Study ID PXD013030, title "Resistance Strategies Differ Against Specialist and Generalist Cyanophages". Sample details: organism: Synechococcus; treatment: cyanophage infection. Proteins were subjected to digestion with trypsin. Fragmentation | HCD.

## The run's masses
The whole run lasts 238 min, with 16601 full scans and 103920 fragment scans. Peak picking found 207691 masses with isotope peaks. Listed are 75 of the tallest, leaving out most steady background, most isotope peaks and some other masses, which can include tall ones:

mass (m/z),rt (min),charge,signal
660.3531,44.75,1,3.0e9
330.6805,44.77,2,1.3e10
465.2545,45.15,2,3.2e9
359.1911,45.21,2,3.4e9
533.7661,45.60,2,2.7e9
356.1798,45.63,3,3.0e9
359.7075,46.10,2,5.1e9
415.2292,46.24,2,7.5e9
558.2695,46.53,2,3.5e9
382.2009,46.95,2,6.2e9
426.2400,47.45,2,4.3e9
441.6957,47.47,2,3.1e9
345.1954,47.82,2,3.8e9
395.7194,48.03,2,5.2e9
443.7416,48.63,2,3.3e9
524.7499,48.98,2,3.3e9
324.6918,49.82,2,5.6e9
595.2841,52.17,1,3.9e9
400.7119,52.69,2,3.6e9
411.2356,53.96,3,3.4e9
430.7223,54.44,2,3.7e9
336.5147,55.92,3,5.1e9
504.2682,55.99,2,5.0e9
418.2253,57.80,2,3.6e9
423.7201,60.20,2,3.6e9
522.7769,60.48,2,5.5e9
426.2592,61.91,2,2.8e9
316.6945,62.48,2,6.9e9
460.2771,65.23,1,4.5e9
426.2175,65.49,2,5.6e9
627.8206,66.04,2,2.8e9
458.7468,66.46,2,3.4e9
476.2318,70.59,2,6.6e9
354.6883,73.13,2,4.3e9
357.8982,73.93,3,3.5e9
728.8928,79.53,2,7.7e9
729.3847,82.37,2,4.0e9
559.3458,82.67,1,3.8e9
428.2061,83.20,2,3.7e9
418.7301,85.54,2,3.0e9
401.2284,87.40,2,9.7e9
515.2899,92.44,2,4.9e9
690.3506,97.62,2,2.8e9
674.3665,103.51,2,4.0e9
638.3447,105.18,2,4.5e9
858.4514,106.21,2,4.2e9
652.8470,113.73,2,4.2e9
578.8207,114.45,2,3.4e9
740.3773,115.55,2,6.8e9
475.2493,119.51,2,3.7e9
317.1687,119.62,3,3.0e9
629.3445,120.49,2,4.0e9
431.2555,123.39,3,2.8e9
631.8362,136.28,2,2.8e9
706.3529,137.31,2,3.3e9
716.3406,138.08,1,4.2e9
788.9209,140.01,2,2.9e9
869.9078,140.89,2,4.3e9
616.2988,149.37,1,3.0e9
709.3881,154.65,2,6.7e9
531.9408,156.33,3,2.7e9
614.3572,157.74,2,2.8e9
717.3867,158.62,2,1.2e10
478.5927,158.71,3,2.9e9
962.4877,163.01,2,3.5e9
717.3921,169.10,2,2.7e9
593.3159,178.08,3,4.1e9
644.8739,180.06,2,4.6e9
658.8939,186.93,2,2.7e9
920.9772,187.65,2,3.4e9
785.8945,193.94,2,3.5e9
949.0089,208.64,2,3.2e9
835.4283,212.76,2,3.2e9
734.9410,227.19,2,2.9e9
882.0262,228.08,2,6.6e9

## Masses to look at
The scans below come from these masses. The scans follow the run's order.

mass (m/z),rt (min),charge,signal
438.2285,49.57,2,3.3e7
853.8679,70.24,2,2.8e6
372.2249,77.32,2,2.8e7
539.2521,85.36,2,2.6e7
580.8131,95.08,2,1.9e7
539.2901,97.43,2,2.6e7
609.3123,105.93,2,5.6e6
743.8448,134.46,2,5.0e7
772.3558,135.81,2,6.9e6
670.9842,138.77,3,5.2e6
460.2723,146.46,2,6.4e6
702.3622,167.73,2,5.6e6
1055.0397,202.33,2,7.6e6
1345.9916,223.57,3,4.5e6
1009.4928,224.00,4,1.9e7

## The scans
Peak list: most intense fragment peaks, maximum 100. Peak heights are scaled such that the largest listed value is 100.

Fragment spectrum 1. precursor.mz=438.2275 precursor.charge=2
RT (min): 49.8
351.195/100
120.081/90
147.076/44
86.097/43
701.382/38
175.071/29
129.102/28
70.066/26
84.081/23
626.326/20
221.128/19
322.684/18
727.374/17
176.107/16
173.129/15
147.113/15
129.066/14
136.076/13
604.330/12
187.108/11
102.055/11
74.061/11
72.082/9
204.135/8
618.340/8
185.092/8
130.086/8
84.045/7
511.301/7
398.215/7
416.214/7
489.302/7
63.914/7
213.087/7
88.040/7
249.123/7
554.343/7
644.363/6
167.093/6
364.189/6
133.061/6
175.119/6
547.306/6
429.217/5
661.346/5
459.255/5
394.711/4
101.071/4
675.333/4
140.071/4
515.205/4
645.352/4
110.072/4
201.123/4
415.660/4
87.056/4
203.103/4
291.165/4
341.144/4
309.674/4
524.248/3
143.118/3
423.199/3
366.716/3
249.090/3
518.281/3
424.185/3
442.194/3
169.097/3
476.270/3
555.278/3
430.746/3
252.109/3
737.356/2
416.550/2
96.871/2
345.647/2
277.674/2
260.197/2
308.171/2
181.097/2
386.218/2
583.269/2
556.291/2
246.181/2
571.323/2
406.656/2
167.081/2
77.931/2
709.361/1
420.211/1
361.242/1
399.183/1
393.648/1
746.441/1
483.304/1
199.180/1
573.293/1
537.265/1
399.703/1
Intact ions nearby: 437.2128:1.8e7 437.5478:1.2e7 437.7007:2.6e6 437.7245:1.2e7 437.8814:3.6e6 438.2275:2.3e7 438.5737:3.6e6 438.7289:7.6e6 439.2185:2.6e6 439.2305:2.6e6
Ions assigned: y1 at 147.113, y2 at 260.197, y3 at 361.242, y4 at 489.302, y5 at 604.330, y6 at 701.382, y6 2+ at 351.195, y7 2+ at 394.711, b2 at 175.071, b5 at 515.205, y1-H2O at 129.102, y1-NH3 at 130.086, a2 at 147.076, precursor-H2O 2+ at 429.217, internal PDQ at 341.144, internal PDQT at 442.194, internal PDQTL at 555.278, immonium P at 70.066, immonium T at 74.061, immonium Q-NH3 at 84.045, immonium K-NH3 at 84.081, immonium L/I at 86.097, immonium D at 88.040, immonium Q at 101.071
Putative peptide: SSPDQTLK (0.99)

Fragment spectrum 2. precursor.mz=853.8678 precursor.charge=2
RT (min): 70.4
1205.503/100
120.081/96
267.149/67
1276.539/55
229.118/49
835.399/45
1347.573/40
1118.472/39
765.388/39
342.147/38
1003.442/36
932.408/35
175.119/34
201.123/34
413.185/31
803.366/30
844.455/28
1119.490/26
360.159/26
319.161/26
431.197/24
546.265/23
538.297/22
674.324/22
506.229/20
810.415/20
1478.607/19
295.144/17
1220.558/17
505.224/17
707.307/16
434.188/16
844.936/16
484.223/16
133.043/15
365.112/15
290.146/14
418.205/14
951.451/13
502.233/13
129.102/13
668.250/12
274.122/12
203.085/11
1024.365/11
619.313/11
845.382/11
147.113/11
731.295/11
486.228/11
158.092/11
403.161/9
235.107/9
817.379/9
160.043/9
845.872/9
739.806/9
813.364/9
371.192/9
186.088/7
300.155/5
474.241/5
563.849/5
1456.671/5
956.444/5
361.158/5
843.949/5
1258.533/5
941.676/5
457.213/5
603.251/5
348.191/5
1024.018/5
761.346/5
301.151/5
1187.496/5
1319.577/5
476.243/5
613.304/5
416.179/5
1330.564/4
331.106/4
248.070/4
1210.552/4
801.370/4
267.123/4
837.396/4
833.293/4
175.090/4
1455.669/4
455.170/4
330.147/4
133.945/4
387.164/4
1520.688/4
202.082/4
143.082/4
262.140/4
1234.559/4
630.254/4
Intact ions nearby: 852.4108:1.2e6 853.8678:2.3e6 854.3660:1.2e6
Ions assigned: y1 at 175.119, y2 at 290.146, y3 at 418.205, y4 at 546.265, y5 at 674.324, y6 at 803.366, y7 at 932.408, y8 at 1003.442, y9 at 1118.472, y10 at 1205.503, y10 2+ at 603.251, y11 at 1276.539, y12 at 1347.573, y13 at 1478.607, y13 2+ at 739.806, b2 at 229.118, b3 at 360.159, b4 at 431.197, b5 at 502.233, y1-NH3 at 158.092, y10-H2O at 1187.496, y11-H2O at 1258.533, y11-NH3 2+ at 630.254, y13-NH3 2+ at 731.295, b3-H2O at 342.147, b4-H2O at 413.185, b5-H2O at 484.223, a2 at 201.123, a5 at 474.241, internal AA at 143.082, internal MA-CO at 175.090, internal MA at 203.085, internal MAA at 274.122
Putative peptide: EVMAASDAEEQQQDR (0.99)

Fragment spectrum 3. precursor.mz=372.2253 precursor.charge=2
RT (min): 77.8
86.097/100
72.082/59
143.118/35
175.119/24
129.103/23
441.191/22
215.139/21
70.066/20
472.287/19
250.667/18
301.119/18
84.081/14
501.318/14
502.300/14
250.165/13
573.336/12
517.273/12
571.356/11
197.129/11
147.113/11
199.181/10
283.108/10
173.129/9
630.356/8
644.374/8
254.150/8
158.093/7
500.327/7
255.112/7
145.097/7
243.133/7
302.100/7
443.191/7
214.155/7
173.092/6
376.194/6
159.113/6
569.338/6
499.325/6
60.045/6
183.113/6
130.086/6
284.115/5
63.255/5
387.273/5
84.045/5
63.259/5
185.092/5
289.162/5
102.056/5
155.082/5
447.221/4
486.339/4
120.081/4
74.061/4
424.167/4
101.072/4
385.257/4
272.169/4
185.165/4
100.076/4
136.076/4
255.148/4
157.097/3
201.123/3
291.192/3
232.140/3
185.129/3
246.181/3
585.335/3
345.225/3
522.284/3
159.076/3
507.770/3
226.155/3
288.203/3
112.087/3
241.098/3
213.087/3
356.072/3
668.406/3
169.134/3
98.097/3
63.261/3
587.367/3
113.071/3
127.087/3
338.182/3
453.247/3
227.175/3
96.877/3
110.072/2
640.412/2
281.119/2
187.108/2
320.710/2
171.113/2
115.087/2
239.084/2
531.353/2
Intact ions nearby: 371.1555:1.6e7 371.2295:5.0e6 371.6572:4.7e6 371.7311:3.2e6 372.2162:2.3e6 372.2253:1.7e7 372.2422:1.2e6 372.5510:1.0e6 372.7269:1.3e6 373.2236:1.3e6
Ions assigned: y1 at 175.119, y2 at 232.140, y3 at 345.225, y5 at 573.336, y6 at 630.356, b2 at 171.113, y1-NH3 at 158.093, a2 at 143.118, immonium L/I at 86.097, immonium R-NH3 at 112.087
Putative peptide: IGDLLGR (0.90)

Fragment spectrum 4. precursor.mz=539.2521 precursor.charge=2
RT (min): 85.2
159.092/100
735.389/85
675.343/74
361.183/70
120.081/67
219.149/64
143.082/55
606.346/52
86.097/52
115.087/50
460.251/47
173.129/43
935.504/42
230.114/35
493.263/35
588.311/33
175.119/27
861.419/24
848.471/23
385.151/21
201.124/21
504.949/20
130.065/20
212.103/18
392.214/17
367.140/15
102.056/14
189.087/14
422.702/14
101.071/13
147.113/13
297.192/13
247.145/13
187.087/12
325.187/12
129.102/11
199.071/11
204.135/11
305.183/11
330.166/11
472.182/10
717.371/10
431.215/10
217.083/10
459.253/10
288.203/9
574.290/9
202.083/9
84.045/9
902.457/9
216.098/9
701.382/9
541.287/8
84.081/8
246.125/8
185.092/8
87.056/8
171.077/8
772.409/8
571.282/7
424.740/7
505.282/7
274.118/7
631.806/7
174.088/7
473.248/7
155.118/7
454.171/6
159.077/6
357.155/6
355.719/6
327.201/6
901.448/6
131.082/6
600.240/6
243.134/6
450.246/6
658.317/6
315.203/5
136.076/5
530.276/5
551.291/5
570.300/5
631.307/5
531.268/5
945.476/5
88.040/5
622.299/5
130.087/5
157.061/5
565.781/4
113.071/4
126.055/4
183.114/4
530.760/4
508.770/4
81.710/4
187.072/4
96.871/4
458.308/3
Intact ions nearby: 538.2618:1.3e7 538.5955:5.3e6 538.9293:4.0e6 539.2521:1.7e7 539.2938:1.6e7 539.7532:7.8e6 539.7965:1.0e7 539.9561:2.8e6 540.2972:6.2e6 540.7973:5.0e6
Ions assigned: y1 at 175.119, y3 at 361.183, y4 at 460.251, y5 at 588.311, y6 at 675.343, y7 at 861.419, y7 2+ at 431.215, b2 at 217.083, y5-H2O at 570.300, y5-NH3 at 571.282, y6-NH3 at 658.317, y7-NH3 2+ at 422.702, b2-H2O at 199.071, b3-H2O at 385.151, b4-H2O at 472.182, b5-H2O at 600.240, a1 at 102.056, a2 at 189.087, immonium E-H2O at 84.045, immonium Q at 101.071, immonium W at 159.092
Putative peptide: ESWSQVGER (0.99)
Likely interfering peptide: AASLEITSTGK/2 at m/z 539.29, with b2 at 143.082, y1 at 147.113, y2 at 204.135, b3 at 230.114, y3 at 305.183, y4 at 392.214, y5 at 493.263, y6 at 606.346, y7 at 735.389, y8 at 848.471, y9 at 935.504

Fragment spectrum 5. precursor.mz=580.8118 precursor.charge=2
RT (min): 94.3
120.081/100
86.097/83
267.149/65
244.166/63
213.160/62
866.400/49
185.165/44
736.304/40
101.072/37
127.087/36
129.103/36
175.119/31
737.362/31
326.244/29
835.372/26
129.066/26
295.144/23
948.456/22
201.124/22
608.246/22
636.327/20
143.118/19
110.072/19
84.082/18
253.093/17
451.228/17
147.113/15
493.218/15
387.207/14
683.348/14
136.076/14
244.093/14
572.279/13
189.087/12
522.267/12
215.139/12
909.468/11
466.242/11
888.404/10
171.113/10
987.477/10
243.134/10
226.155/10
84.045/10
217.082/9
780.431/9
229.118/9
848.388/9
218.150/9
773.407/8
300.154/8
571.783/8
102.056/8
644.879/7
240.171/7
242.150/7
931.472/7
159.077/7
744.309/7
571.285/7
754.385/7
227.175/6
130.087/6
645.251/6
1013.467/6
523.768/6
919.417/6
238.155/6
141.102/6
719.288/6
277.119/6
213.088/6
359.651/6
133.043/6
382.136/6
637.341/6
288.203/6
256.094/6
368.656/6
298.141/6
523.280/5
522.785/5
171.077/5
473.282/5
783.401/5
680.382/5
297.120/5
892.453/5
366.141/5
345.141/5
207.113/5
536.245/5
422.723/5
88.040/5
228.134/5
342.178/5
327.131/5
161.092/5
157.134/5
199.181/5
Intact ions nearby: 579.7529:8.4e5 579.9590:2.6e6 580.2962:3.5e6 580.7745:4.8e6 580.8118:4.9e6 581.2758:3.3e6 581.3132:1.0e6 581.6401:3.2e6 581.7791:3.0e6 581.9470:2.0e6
Ions assigned: y1 at 175.119, y4 at 493.218, y5 at 608.246, y6 at 736.304, y6 2+ at 368.656, y7 at 835.372, y8 at 948.456, b2 at 213.160, b3 at 326.244, y6-H2O 2+ at 359.651, y9-H2O 2+ at 522.267, a2 at 185.165, immonium Q-NH3 at 84.045, immonium L/I at 86.097, immonium Q at 101.072, immonium C(cam) at 133.043
Putative peptide: VLLVQN(deam)GTC(cam)R (0.99)

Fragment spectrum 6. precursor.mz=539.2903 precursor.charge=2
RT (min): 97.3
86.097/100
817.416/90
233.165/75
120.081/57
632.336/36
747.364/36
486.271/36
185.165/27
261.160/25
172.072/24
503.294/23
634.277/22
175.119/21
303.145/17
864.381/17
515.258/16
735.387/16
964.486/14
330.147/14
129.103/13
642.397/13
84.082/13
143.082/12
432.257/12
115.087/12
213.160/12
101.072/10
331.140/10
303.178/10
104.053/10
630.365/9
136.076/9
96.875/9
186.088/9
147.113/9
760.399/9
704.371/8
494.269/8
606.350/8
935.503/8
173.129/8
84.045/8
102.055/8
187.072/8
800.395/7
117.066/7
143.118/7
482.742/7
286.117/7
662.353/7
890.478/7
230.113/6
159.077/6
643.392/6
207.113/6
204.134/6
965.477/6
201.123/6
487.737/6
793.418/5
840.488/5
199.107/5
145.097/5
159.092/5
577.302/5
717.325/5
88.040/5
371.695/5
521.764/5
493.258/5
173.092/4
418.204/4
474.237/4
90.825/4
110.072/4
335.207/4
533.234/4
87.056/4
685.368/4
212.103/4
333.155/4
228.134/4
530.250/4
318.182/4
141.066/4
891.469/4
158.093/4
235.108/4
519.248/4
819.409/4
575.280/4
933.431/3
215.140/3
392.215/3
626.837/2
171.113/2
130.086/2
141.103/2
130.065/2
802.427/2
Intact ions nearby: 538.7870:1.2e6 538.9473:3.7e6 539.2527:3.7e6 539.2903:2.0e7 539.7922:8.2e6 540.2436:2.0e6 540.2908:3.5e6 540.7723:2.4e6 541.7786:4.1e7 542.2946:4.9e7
Ions assigned: y1 at 175.119, y4 at 432.257, y5 at 503.294, y6 at 632.336, y7 at 760.399, y8 at 817.416, y9 at 964.486, y9 2+ at 482.742, b2 at 261.160, b3 at 318.182, b5 at 575.280, y1-NH3 at 158.093, y5-NH3 at 486.271, y7-H2O 2+ at 371.695, y8-NH3 at 800.395, y9-NH3 2+ at 474.237, a2 at 233.165, internal AS-H2O at 141.066, internal AV-CO at 143.118, internal AS at 159.077, internal AV at 171.113, internal GQ at 186.088, internal ASA-H2O at 212.103, internal ASA at 230.113, internal FGQ at 333.155, immonium E-H2O at 84.045, immonium L/I at 86.097, immonium Q at 101.072, immonium E at 102.055, immonium F at 120.081
Putative peptide: LFGQEASAVR (0.99)

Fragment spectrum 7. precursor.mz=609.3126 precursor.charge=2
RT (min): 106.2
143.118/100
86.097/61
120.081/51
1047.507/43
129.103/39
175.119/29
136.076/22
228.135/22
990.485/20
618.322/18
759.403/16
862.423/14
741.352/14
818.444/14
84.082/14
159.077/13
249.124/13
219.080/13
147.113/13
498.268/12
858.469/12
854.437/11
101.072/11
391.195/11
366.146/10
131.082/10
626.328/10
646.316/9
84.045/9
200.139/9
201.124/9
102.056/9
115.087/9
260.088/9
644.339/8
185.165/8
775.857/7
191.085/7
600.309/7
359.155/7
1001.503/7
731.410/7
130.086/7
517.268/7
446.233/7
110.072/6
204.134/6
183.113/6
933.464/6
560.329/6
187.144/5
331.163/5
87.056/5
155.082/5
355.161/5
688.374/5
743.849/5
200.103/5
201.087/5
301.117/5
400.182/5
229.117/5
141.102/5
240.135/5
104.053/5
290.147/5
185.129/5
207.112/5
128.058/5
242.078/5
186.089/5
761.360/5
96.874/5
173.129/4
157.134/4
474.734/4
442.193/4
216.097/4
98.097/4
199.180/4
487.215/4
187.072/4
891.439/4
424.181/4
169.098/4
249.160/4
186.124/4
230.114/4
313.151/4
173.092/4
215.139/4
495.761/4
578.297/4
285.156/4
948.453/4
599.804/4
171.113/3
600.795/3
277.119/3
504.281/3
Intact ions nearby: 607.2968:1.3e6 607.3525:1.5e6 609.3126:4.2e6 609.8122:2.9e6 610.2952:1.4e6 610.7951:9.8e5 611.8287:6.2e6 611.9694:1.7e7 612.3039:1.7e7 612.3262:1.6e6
Ions assigned: y1 at 175.119, y2 at 290.147, y3 at 391.195, y4 at 504.281, y5 at 618.322, y6 at 731.410, y7 at 818.444, y8 at 933.464, y9 at 990.485, y10 at 1047.507, b1 at 171.113, b2 at 228.135, b3 at 285.156, b4 at 400.182, b5 at 487.215, a1 at 143.118, a2 at 200.139, precursor-NH3 2+ at 600.795, internal GDS-H2O at 242.078, internal GDS at 260.088, immonium L/I at 86.097, immonium N at 87.056
Putative peptide: (cam)-LGGDSINITDR (0.85)

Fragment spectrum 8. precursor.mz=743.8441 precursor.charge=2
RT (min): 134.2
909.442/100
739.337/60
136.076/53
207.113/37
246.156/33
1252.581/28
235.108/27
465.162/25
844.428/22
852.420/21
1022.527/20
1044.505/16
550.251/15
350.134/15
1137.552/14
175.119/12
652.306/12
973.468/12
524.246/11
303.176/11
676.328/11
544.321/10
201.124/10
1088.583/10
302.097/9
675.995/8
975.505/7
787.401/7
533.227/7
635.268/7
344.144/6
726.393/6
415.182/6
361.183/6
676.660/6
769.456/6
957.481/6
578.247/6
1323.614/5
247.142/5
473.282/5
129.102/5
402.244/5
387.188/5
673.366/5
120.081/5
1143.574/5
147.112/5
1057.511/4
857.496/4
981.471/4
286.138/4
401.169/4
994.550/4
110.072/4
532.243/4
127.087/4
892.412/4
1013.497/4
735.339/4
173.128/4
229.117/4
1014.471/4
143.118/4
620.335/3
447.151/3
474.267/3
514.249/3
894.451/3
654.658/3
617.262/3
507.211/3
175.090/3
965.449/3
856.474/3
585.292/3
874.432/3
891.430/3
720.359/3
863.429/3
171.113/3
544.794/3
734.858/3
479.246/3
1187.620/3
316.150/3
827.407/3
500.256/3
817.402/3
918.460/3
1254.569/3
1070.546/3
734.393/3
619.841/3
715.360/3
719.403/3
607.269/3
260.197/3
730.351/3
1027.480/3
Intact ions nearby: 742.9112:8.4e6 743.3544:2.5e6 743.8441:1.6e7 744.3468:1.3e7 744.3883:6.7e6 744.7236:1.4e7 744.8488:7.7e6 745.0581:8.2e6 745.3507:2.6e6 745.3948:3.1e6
Ions assigned: y1 at 175.119, y2 at 246.156, y3 at 361.183, y4 at 524.246, y5 at 652.306, y6 at 739.337, y7 at 852.420, y8 at 909.442, y9 at 1022.527, y10 at 1137.552, y11 at 1252.581, y12 at 1323.614, b2 at 235.108, b3 at 350.134, b4 at 465.162, b5 at 578.247, b6 at 635.268, y8-H2O at 891.430, y8-NH3 at 892.412, b4-H2O at 447.151, b6-H2O at 617.262, a2 at 207.113, a5 at 550.251, a6 at 607.269, internal LG-CO at 143.118, internal LG at 171.113, internal LS-CO at 173.128, internal LS at 201.124, internal DL at 229.117, internal DLG at 286.138, internal ADD at 302.097, internal DDL at 344.144, internal DDLG at 401.169, internal ADDL at 415.182, immonium Y at 136.076
Putative peptide: YADDLGLSQYDAR (0.99)

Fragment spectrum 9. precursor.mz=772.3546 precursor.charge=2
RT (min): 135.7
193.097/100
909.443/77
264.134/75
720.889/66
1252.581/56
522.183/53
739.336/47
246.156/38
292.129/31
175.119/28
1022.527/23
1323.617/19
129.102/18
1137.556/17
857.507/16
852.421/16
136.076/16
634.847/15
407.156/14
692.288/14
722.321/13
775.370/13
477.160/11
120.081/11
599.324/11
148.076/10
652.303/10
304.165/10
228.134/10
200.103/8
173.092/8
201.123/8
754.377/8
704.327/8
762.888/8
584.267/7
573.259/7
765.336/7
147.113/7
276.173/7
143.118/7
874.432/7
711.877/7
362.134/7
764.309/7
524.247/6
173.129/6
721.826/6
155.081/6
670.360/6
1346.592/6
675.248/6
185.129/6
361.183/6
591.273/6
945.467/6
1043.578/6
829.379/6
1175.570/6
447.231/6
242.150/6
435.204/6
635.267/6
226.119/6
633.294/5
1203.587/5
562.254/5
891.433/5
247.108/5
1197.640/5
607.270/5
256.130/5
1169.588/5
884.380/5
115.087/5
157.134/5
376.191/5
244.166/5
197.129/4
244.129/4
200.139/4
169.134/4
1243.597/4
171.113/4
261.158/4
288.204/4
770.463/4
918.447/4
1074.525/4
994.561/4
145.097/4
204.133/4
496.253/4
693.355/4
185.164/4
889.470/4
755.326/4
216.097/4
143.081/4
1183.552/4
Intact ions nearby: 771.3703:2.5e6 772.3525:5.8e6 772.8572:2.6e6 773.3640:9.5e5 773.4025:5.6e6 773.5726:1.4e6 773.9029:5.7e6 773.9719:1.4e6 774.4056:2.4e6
Compared with scan 8, this peptide measures about 57.02 Da heavier. Shared peaks include scan 8's y5, y6, y7, y8, y9, y10, y11 and y12. Shifted by that mass: scan 8's b2 to 292.129, b3 to 407.156, b4 to 522.183, b5 to 635.267, b6 to 692.288.
Ions assigned: y1 at 175.119, y2 at 246.156, y3 at 361.183, y4 at 524.247, y5 at 652.303, y6 at 739.336, y7 at 852.421, y8 at 909.443, y9 at 1022.527, y10 at 1137.556, y11 at 1252.581, y12 at 1323.617, b2 at 292.129, b3 at 407.156, b4 at 522.183, b5 at 635.267, b6 at 692.288, y8-H2O at 891.433, a1 at 193.097, a2 at 264.134, a5 at 607.270, internal LG-CO at 143.118, internal LG at 171.113, internal LS-CO at 173.129, internal LS at 201.123, internal SQ at 216.097, immonium Y at 136.076
Putative peptide: (cam)-YADDLGLSQYDAR (0.90)

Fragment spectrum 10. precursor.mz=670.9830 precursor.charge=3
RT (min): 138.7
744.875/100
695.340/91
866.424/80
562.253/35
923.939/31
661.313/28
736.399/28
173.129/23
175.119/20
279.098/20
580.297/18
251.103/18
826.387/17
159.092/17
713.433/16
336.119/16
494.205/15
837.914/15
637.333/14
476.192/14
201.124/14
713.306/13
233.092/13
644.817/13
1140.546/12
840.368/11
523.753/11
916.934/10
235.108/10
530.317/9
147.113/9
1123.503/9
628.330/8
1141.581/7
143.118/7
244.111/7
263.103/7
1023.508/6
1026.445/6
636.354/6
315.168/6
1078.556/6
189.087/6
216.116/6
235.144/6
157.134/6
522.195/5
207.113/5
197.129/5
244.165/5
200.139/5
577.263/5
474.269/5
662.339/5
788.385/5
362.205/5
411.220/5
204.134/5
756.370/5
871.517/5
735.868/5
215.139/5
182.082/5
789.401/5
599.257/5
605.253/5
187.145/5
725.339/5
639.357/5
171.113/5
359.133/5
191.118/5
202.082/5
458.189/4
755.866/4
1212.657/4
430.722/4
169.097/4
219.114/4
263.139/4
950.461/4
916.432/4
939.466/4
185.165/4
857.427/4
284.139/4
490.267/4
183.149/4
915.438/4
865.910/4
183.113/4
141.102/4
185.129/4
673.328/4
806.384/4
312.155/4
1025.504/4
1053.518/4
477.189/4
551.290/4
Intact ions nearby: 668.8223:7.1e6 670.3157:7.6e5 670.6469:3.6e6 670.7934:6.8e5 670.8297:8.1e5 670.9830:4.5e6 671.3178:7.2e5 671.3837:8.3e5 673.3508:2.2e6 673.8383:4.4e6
Ions assigned: y1 at 175.119, y4 at 530.317, y7 2+ at 430.722, y9 2+ at 523.753, y10 2+ at 580.297, y11 2+ at 644.817, y12 2+ at 695.340, y13 2+ at 744.875, y14 2+ at 837.914, y15 2+ at 866.424, y16 2+ at 923.939, b2 at 279.098, b3 at 336.119, b4 at 522.195, y6-NH3 at 756.370, y10-H2O at 1141.581, y13-H2O 2+ at 735.868, y15-H2O 2+ at 857.427, a2 at 251.103, a4 at 494.205, internal LG-CO at 143.118, internal LG at 171.113, internal VT-CO at 173.129, internal VT-H2O at 183.113, internal VT at 201.124, internal DGW at 359.133, immonium W at 159.092
Putative peptide: YDGWVTELGESQDAQRR at M+1 (0.99)

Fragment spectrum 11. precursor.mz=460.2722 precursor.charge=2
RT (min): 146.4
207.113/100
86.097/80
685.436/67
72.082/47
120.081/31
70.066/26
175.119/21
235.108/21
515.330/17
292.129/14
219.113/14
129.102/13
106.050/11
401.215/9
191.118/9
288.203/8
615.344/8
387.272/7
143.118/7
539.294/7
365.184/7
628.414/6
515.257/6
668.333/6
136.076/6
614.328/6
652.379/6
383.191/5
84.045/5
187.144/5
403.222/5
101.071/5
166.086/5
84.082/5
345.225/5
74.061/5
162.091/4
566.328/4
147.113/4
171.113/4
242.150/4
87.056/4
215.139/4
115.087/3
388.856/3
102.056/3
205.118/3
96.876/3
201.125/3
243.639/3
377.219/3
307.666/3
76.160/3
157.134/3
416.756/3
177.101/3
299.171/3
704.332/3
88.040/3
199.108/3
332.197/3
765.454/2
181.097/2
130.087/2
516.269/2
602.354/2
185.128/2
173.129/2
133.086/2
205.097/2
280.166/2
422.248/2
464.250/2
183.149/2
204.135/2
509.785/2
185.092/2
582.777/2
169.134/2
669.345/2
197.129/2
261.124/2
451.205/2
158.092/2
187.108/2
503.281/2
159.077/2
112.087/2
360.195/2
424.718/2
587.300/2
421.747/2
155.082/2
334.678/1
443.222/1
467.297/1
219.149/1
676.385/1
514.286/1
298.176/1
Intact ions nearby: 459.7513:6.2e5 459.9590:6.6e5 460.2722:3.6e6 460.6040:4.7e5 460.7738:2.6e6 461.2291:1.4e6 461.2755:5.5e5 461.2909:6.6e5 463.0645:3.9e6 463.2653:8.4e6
Ions assigned: y1 at 175.119, y2 at 288.203, y3 at 387.272, y4 at 515.330, y5 at 628.414, y6 at 685.436, y7 2+ at 416.756, b2 at 235.108, b3 at 292.129, y1-NH3 at 158.092, b5-H2O at 515.257, b6-H2O at 614.328, a2 at 207.113, internal GL-CO at 143.118, internal GL at 171.113, internal FG-CO at 177.101, internal FG at 205.097, internal LQ at 242.150, internal GLQ at 299.171, immonium V at 72.082, immonium Q-NH3 at 84.045, immonium L/I at 86.097, immonium Q at 101.071, immonium R-NH3 at 112.087, immonium F at 120.081
Putative peptide: SFGLQVLR (0.99)

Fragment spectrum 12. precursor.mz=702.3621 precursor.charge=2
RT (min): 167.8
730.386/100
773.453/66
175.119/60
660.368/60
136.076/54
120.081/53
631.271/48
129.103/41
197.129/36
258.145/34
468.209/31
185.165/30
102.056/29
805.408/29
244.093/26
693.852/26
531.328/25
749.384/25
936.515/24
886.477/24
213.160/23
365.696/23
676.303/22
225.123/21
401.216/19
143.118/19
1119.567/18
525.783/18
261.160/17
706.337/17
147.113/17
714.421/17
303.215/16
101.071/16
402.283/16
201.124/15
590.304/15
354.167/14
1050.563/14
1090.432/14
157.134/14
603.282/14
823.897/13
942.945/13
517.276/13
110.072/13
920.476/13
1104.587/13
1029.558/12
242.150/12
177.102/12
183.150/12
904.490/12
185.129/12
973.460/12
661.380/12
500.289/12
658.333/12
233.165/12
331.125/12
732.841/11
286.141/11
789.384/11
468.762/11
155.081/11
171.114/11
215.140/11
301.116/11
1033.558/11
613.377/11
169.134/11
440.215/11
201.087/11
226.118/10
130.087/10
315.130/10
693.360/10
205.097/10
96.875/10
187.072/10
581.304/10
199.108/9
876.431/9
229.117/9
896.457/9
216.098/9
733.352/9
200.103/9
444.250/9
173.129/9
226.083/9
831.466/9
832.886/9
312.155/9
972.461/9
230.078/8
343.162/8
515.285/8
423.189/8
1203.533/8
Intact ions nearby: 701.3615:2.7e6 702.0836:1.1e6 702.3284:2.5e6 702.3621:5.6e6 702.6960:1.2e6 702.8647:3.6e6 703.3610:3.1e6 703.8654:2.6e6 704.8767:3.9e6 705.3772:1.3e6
Ions assigned: y1 at 175.119, y2 at 303.215, y3 at 402.283, y4 at 531.328, y5 at 660.368, y6 at 773.453, y7 at 936.515, y7 2+ at 468.762, y8 at 1050.563, y8 2+ at 525.783, y9 2+ at 590.304, b2 at 225.123, b3 at 354.167, b4 at 468.209, b5 at 631.271, y9-H2O 2+ at 581.304, a2 at 197.129, a4 at 440.215, a5 at 603.282, precursor-H2O 2+ at 693.360, precursor-NH3 2+ at 693.852, immonium Q at 101.071, immonium E at 102.056, immonium Y at 136.076
Putative peptide: (pyro)-QIENYLEEVKR (0.99)

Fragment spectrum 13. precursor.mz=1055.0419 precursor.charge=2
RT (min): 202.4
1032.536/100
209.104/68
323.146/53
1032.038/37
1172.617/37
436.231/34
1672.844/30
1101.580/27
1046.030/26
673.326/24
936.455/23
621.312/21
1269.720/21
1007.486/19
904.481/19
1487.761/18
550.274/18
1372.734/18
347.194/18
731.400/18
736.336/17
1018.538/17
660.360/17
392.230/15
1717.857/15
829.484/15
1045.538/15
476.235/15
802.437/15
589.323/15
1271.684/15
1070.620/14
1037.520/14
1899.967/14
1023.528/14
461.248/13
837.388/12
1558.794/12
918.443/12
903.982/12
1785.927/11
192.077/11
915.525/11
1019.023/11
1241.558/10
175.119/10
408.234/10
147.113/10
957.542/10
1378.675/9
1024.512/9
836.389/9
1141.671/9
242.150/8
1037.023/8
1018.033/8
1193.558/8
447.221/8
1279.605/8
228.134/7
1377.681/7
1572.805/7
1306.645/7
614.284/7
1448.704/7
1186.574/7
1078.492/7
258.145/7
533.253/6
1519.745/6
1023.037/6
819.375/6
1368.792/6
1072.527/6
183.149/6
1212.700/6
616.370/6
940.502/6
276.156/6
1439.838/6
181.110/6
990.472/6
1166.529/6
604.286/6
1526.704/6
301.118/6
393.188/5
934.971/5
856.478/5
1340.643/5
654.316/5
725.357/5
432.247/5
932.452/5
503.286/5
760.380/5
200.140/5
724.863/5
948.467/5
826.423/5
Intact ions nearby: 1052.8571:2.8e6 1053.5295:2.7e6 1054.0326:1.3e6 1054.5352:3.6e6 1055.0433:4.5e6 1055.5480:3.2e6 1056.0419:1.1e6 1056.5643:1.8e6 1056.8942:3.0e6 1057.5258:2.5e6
Ions assigned: y1 at 147.113, y2 at 276.156, y3 at 347.194, y4 at 476.235, y5 at 589.323, y6 at 660.360, y7 at 731.400, y8 at 802.437, y9 at 915.525, y11 at 1101.580, y12 at 1172.617, y13 at 1271.684, y14 at 1372.734, y15 at 1487.761, y16 at 1558.794, y17 at 1672.844, y18 at 1785.927, y19 at 1899.967, y20 2+ at 1019.023, b2 at 209.104, b3 at 323.146, b4 at 436.231, b5 at 550.274, b6 at 621.312, b7 at 736.336, b8 at 837.388, b9 at 936.455, b10 at 1007.486, b12 at 1193.558, b13 at 1306.645, b14 at 1377.681, b15 at 1448.704, b15 2+ at 724.863, b16 at 1519.745, b16 2+ at 760.380, y2-H2O at 258.145, b5-NH3 at 533.253, b6-NH3 at 604.286, b8-H2O at 819.375, b9-H2O at 918.443, b10-NH3 at 990.472, a2 at 181.110, a4 at 408.234, precursor-H2O 2+ at 1045.538, precursor-NH3 2+ at 1046.030, internal NI-CO at 200.140, internal NI at 228.134, b14 M+1 at 1378.675
Putative peptide: AHNINADTVAGELAAALEAEK at M+1 (0.99)

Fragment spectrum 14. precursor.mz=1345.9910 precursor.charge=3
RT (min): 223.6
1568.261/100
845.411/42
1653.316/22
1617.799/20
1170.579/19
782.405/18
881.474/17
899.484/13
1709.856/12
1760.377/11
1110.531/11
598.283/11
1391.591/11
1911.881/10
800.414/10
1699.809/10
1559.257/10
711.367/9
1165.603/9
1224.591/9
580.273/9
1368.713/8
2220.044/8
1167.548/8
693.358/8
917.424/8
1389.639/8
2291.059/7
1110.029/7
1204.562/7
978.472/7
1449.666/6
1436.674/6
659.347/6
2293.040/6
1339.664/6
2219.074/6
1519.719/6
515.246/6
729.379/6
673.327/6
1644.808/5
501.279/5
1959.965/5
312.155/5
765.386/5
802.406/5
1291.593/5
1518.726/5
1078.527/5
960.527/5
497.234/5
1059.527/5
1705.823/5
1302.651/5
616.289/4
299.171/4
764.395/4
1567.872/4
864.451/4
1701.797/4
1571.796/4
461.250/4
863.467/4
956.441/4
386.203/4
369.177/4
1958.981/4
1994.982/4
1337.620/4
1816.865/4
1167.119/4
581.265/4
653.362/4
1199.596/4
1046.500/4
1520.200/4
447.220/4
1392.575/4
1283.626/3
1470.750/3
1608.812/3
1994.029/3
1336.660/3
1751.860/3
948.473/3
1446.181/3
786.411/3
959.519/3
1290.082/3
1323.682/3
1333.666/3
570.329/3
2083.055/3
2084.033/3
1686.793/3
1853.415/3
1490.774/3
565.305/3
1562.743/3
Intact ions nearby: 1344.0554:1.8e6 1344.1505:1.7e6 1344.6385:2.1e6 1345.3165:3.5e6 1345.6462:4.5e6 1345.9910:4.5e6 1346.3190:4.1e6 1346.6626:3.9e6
Ions assigned: y4 at 501.279, y6 at 659.347, y8 at 845.411, y11 at 1204.562, y12 at 1291.593, y14 at 1449.666, y15 at 1562.743, y16 at 1699.809, y18 at 1911.881, y18 2+ at 956.441, y21 at 2219.074, y21 2+ at 1110.029, y22 2+ at 1167.548, y26 2+ at 1389.639, y27 2+ at 1446.181, y28 2+ at 1519.719, y29 2+ at 1568.261, y30 2+ at 1617.799, y31 2+ at 1653.316, y32 2+ at 1709.856, y33 2+ at 1760.377, b5 at 515.246, b6 at 616.289, b7 at 729.379, b8 at 800.414, b9 at 899.484, b25 2+ at 1336.660, y25-NH3 2+ at 1337.620, y29-H2O 2+ at 1559.257, y31-NH3 2+ at 1644.808, y33-NH3 2+ at 1751.860, b3-H2O at 312.155, b4-H2O at 369.177, b5-H2O at 497.234, b6-H2O at 598.283, b7-H2O at 711.367, b8-H2O at 782.405, b9-H2O at 881.474, precursor-NH3 3+ at 1339.664, internal LGQ at 299.171, internal SLGQ at 386.203, y21 2+ M+1 at 1110.531
Putative peptide: ESLGQTLAVPFLSLEDDGLHPDHISASPFDGEGTPTQR at M+2 (0.99)

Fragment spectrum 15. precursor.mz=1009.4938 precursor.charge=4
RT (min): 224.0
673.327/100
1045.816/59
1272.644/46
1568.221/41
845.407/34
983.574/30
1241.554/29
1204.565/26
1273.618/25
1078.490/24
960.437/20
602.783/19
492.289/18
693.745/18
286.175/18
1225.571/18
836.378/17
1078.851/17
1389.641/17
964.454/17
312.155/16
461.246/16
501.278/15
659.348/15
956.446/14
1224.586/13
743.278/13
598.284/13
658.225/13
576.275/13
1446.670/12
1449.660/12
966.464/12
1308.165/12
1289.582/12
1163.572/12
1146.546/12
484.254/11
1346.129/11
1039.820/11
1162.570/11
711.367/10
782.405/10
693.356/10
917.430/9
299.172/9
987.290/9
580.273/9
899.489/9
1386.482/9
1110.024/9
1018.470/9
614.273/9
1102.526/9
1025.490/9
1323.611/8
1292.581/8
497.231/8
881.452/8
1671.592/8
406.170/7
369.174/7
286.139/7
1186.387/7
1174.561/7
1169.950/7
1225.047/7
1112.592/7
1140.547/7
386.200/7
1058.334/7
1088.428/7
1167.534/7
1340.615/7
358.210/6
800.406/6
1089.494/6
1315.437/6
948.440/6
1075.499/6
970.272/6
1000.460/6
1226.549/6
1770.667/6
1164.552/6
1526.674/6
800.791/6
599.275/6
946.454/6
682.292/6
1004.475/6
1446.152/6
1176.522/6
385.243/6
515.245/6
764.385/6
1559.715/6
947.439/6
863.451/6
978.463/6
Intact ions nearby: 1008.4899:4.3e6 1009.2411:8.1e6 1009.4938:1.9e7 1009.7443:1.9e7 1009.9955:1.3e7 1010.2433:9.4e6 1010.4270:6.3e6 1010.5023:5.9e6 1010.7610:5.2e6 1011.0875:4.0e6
Ions assigned: y4 at 501.278, y6 at 659.348, y8 at 845.407, y9 at 960.437, y11 at 1204.565, y11 2+ at 602.783, y14 at 1449.660, y18 2+ at 956.446, y21 2+ at 1110.024, y22 2+ at 1167.534, y23 2+ at 1225.047, y24 2+ at 1289.582, y25 2+ at 1346.129, y26 2+ at 1389.641, y27 2+ at 1446.152, y27 3+ at 964.454, y29 2+ at 1568.221, y29 3+ at 1045.816, y30 3+ at 1078.851, y31 3+ at 1102.526, b5 at 515.245, b8 at 800.406, b9 at 899.489, b29 3+ at 1025.490, y4-NH3 at 484.254, y10-H2O at 1089.494, y18-H2O 2+ at 947.439, y29-NH3 2+ at 1559.715, b3-H2O at 312.155, b4-H2O at 369.174, b5-H2O at 497.231, b6-H2O at 598.284, b6-NH3 at 599.275, b7-H2O at 711.367, b8-H2O at 782.405, internal DGL at 286.139, internal TLA at 286.175, internal LGQ at 299.172, internal PFL at 358.210, internal TLAV at 385.243, internal SLGQ at 386.200
Putative peptide: ESLGQTLAVPFLSLEDDGLHPDHISASPFDGEGTPTQR at M+1 (0.90)

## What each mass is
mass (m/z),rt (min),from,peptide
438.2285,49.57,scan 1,SSPDQTLK
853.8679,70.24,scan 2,EVMAASDAEEQQQDR
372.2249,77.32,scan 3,IGDLLGR
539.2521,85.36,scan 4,ESWSQVGER
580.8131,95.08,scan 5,VLLVQN(deam)GTC(cam)R
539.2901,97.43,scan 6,LFGQEASAVR
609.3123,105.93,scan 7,(cam)-LGGDSINITDR
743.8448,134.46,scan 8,YADDLGLSQYDAR
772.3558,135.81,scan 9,(cam)-YADDLGLSQYDAR
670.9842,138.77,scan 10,YDGWVTELGESQDAQRR at M+1
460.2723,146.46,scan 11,SFGLQVLR
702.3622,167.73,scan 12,(pyro)-QIENYLEEVKR
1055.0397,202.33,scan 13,AHNINADTVAGELAAALEAEK at M+1
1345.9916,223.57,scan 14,ESLGQTLAVPFLSLEDDGLHPDHISASPFDGEGTPTQR at M+2
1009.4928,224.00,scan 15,ESLGQTLAVPFLSLEDDGLHPDHISASPFDGEGTPTQR at M+1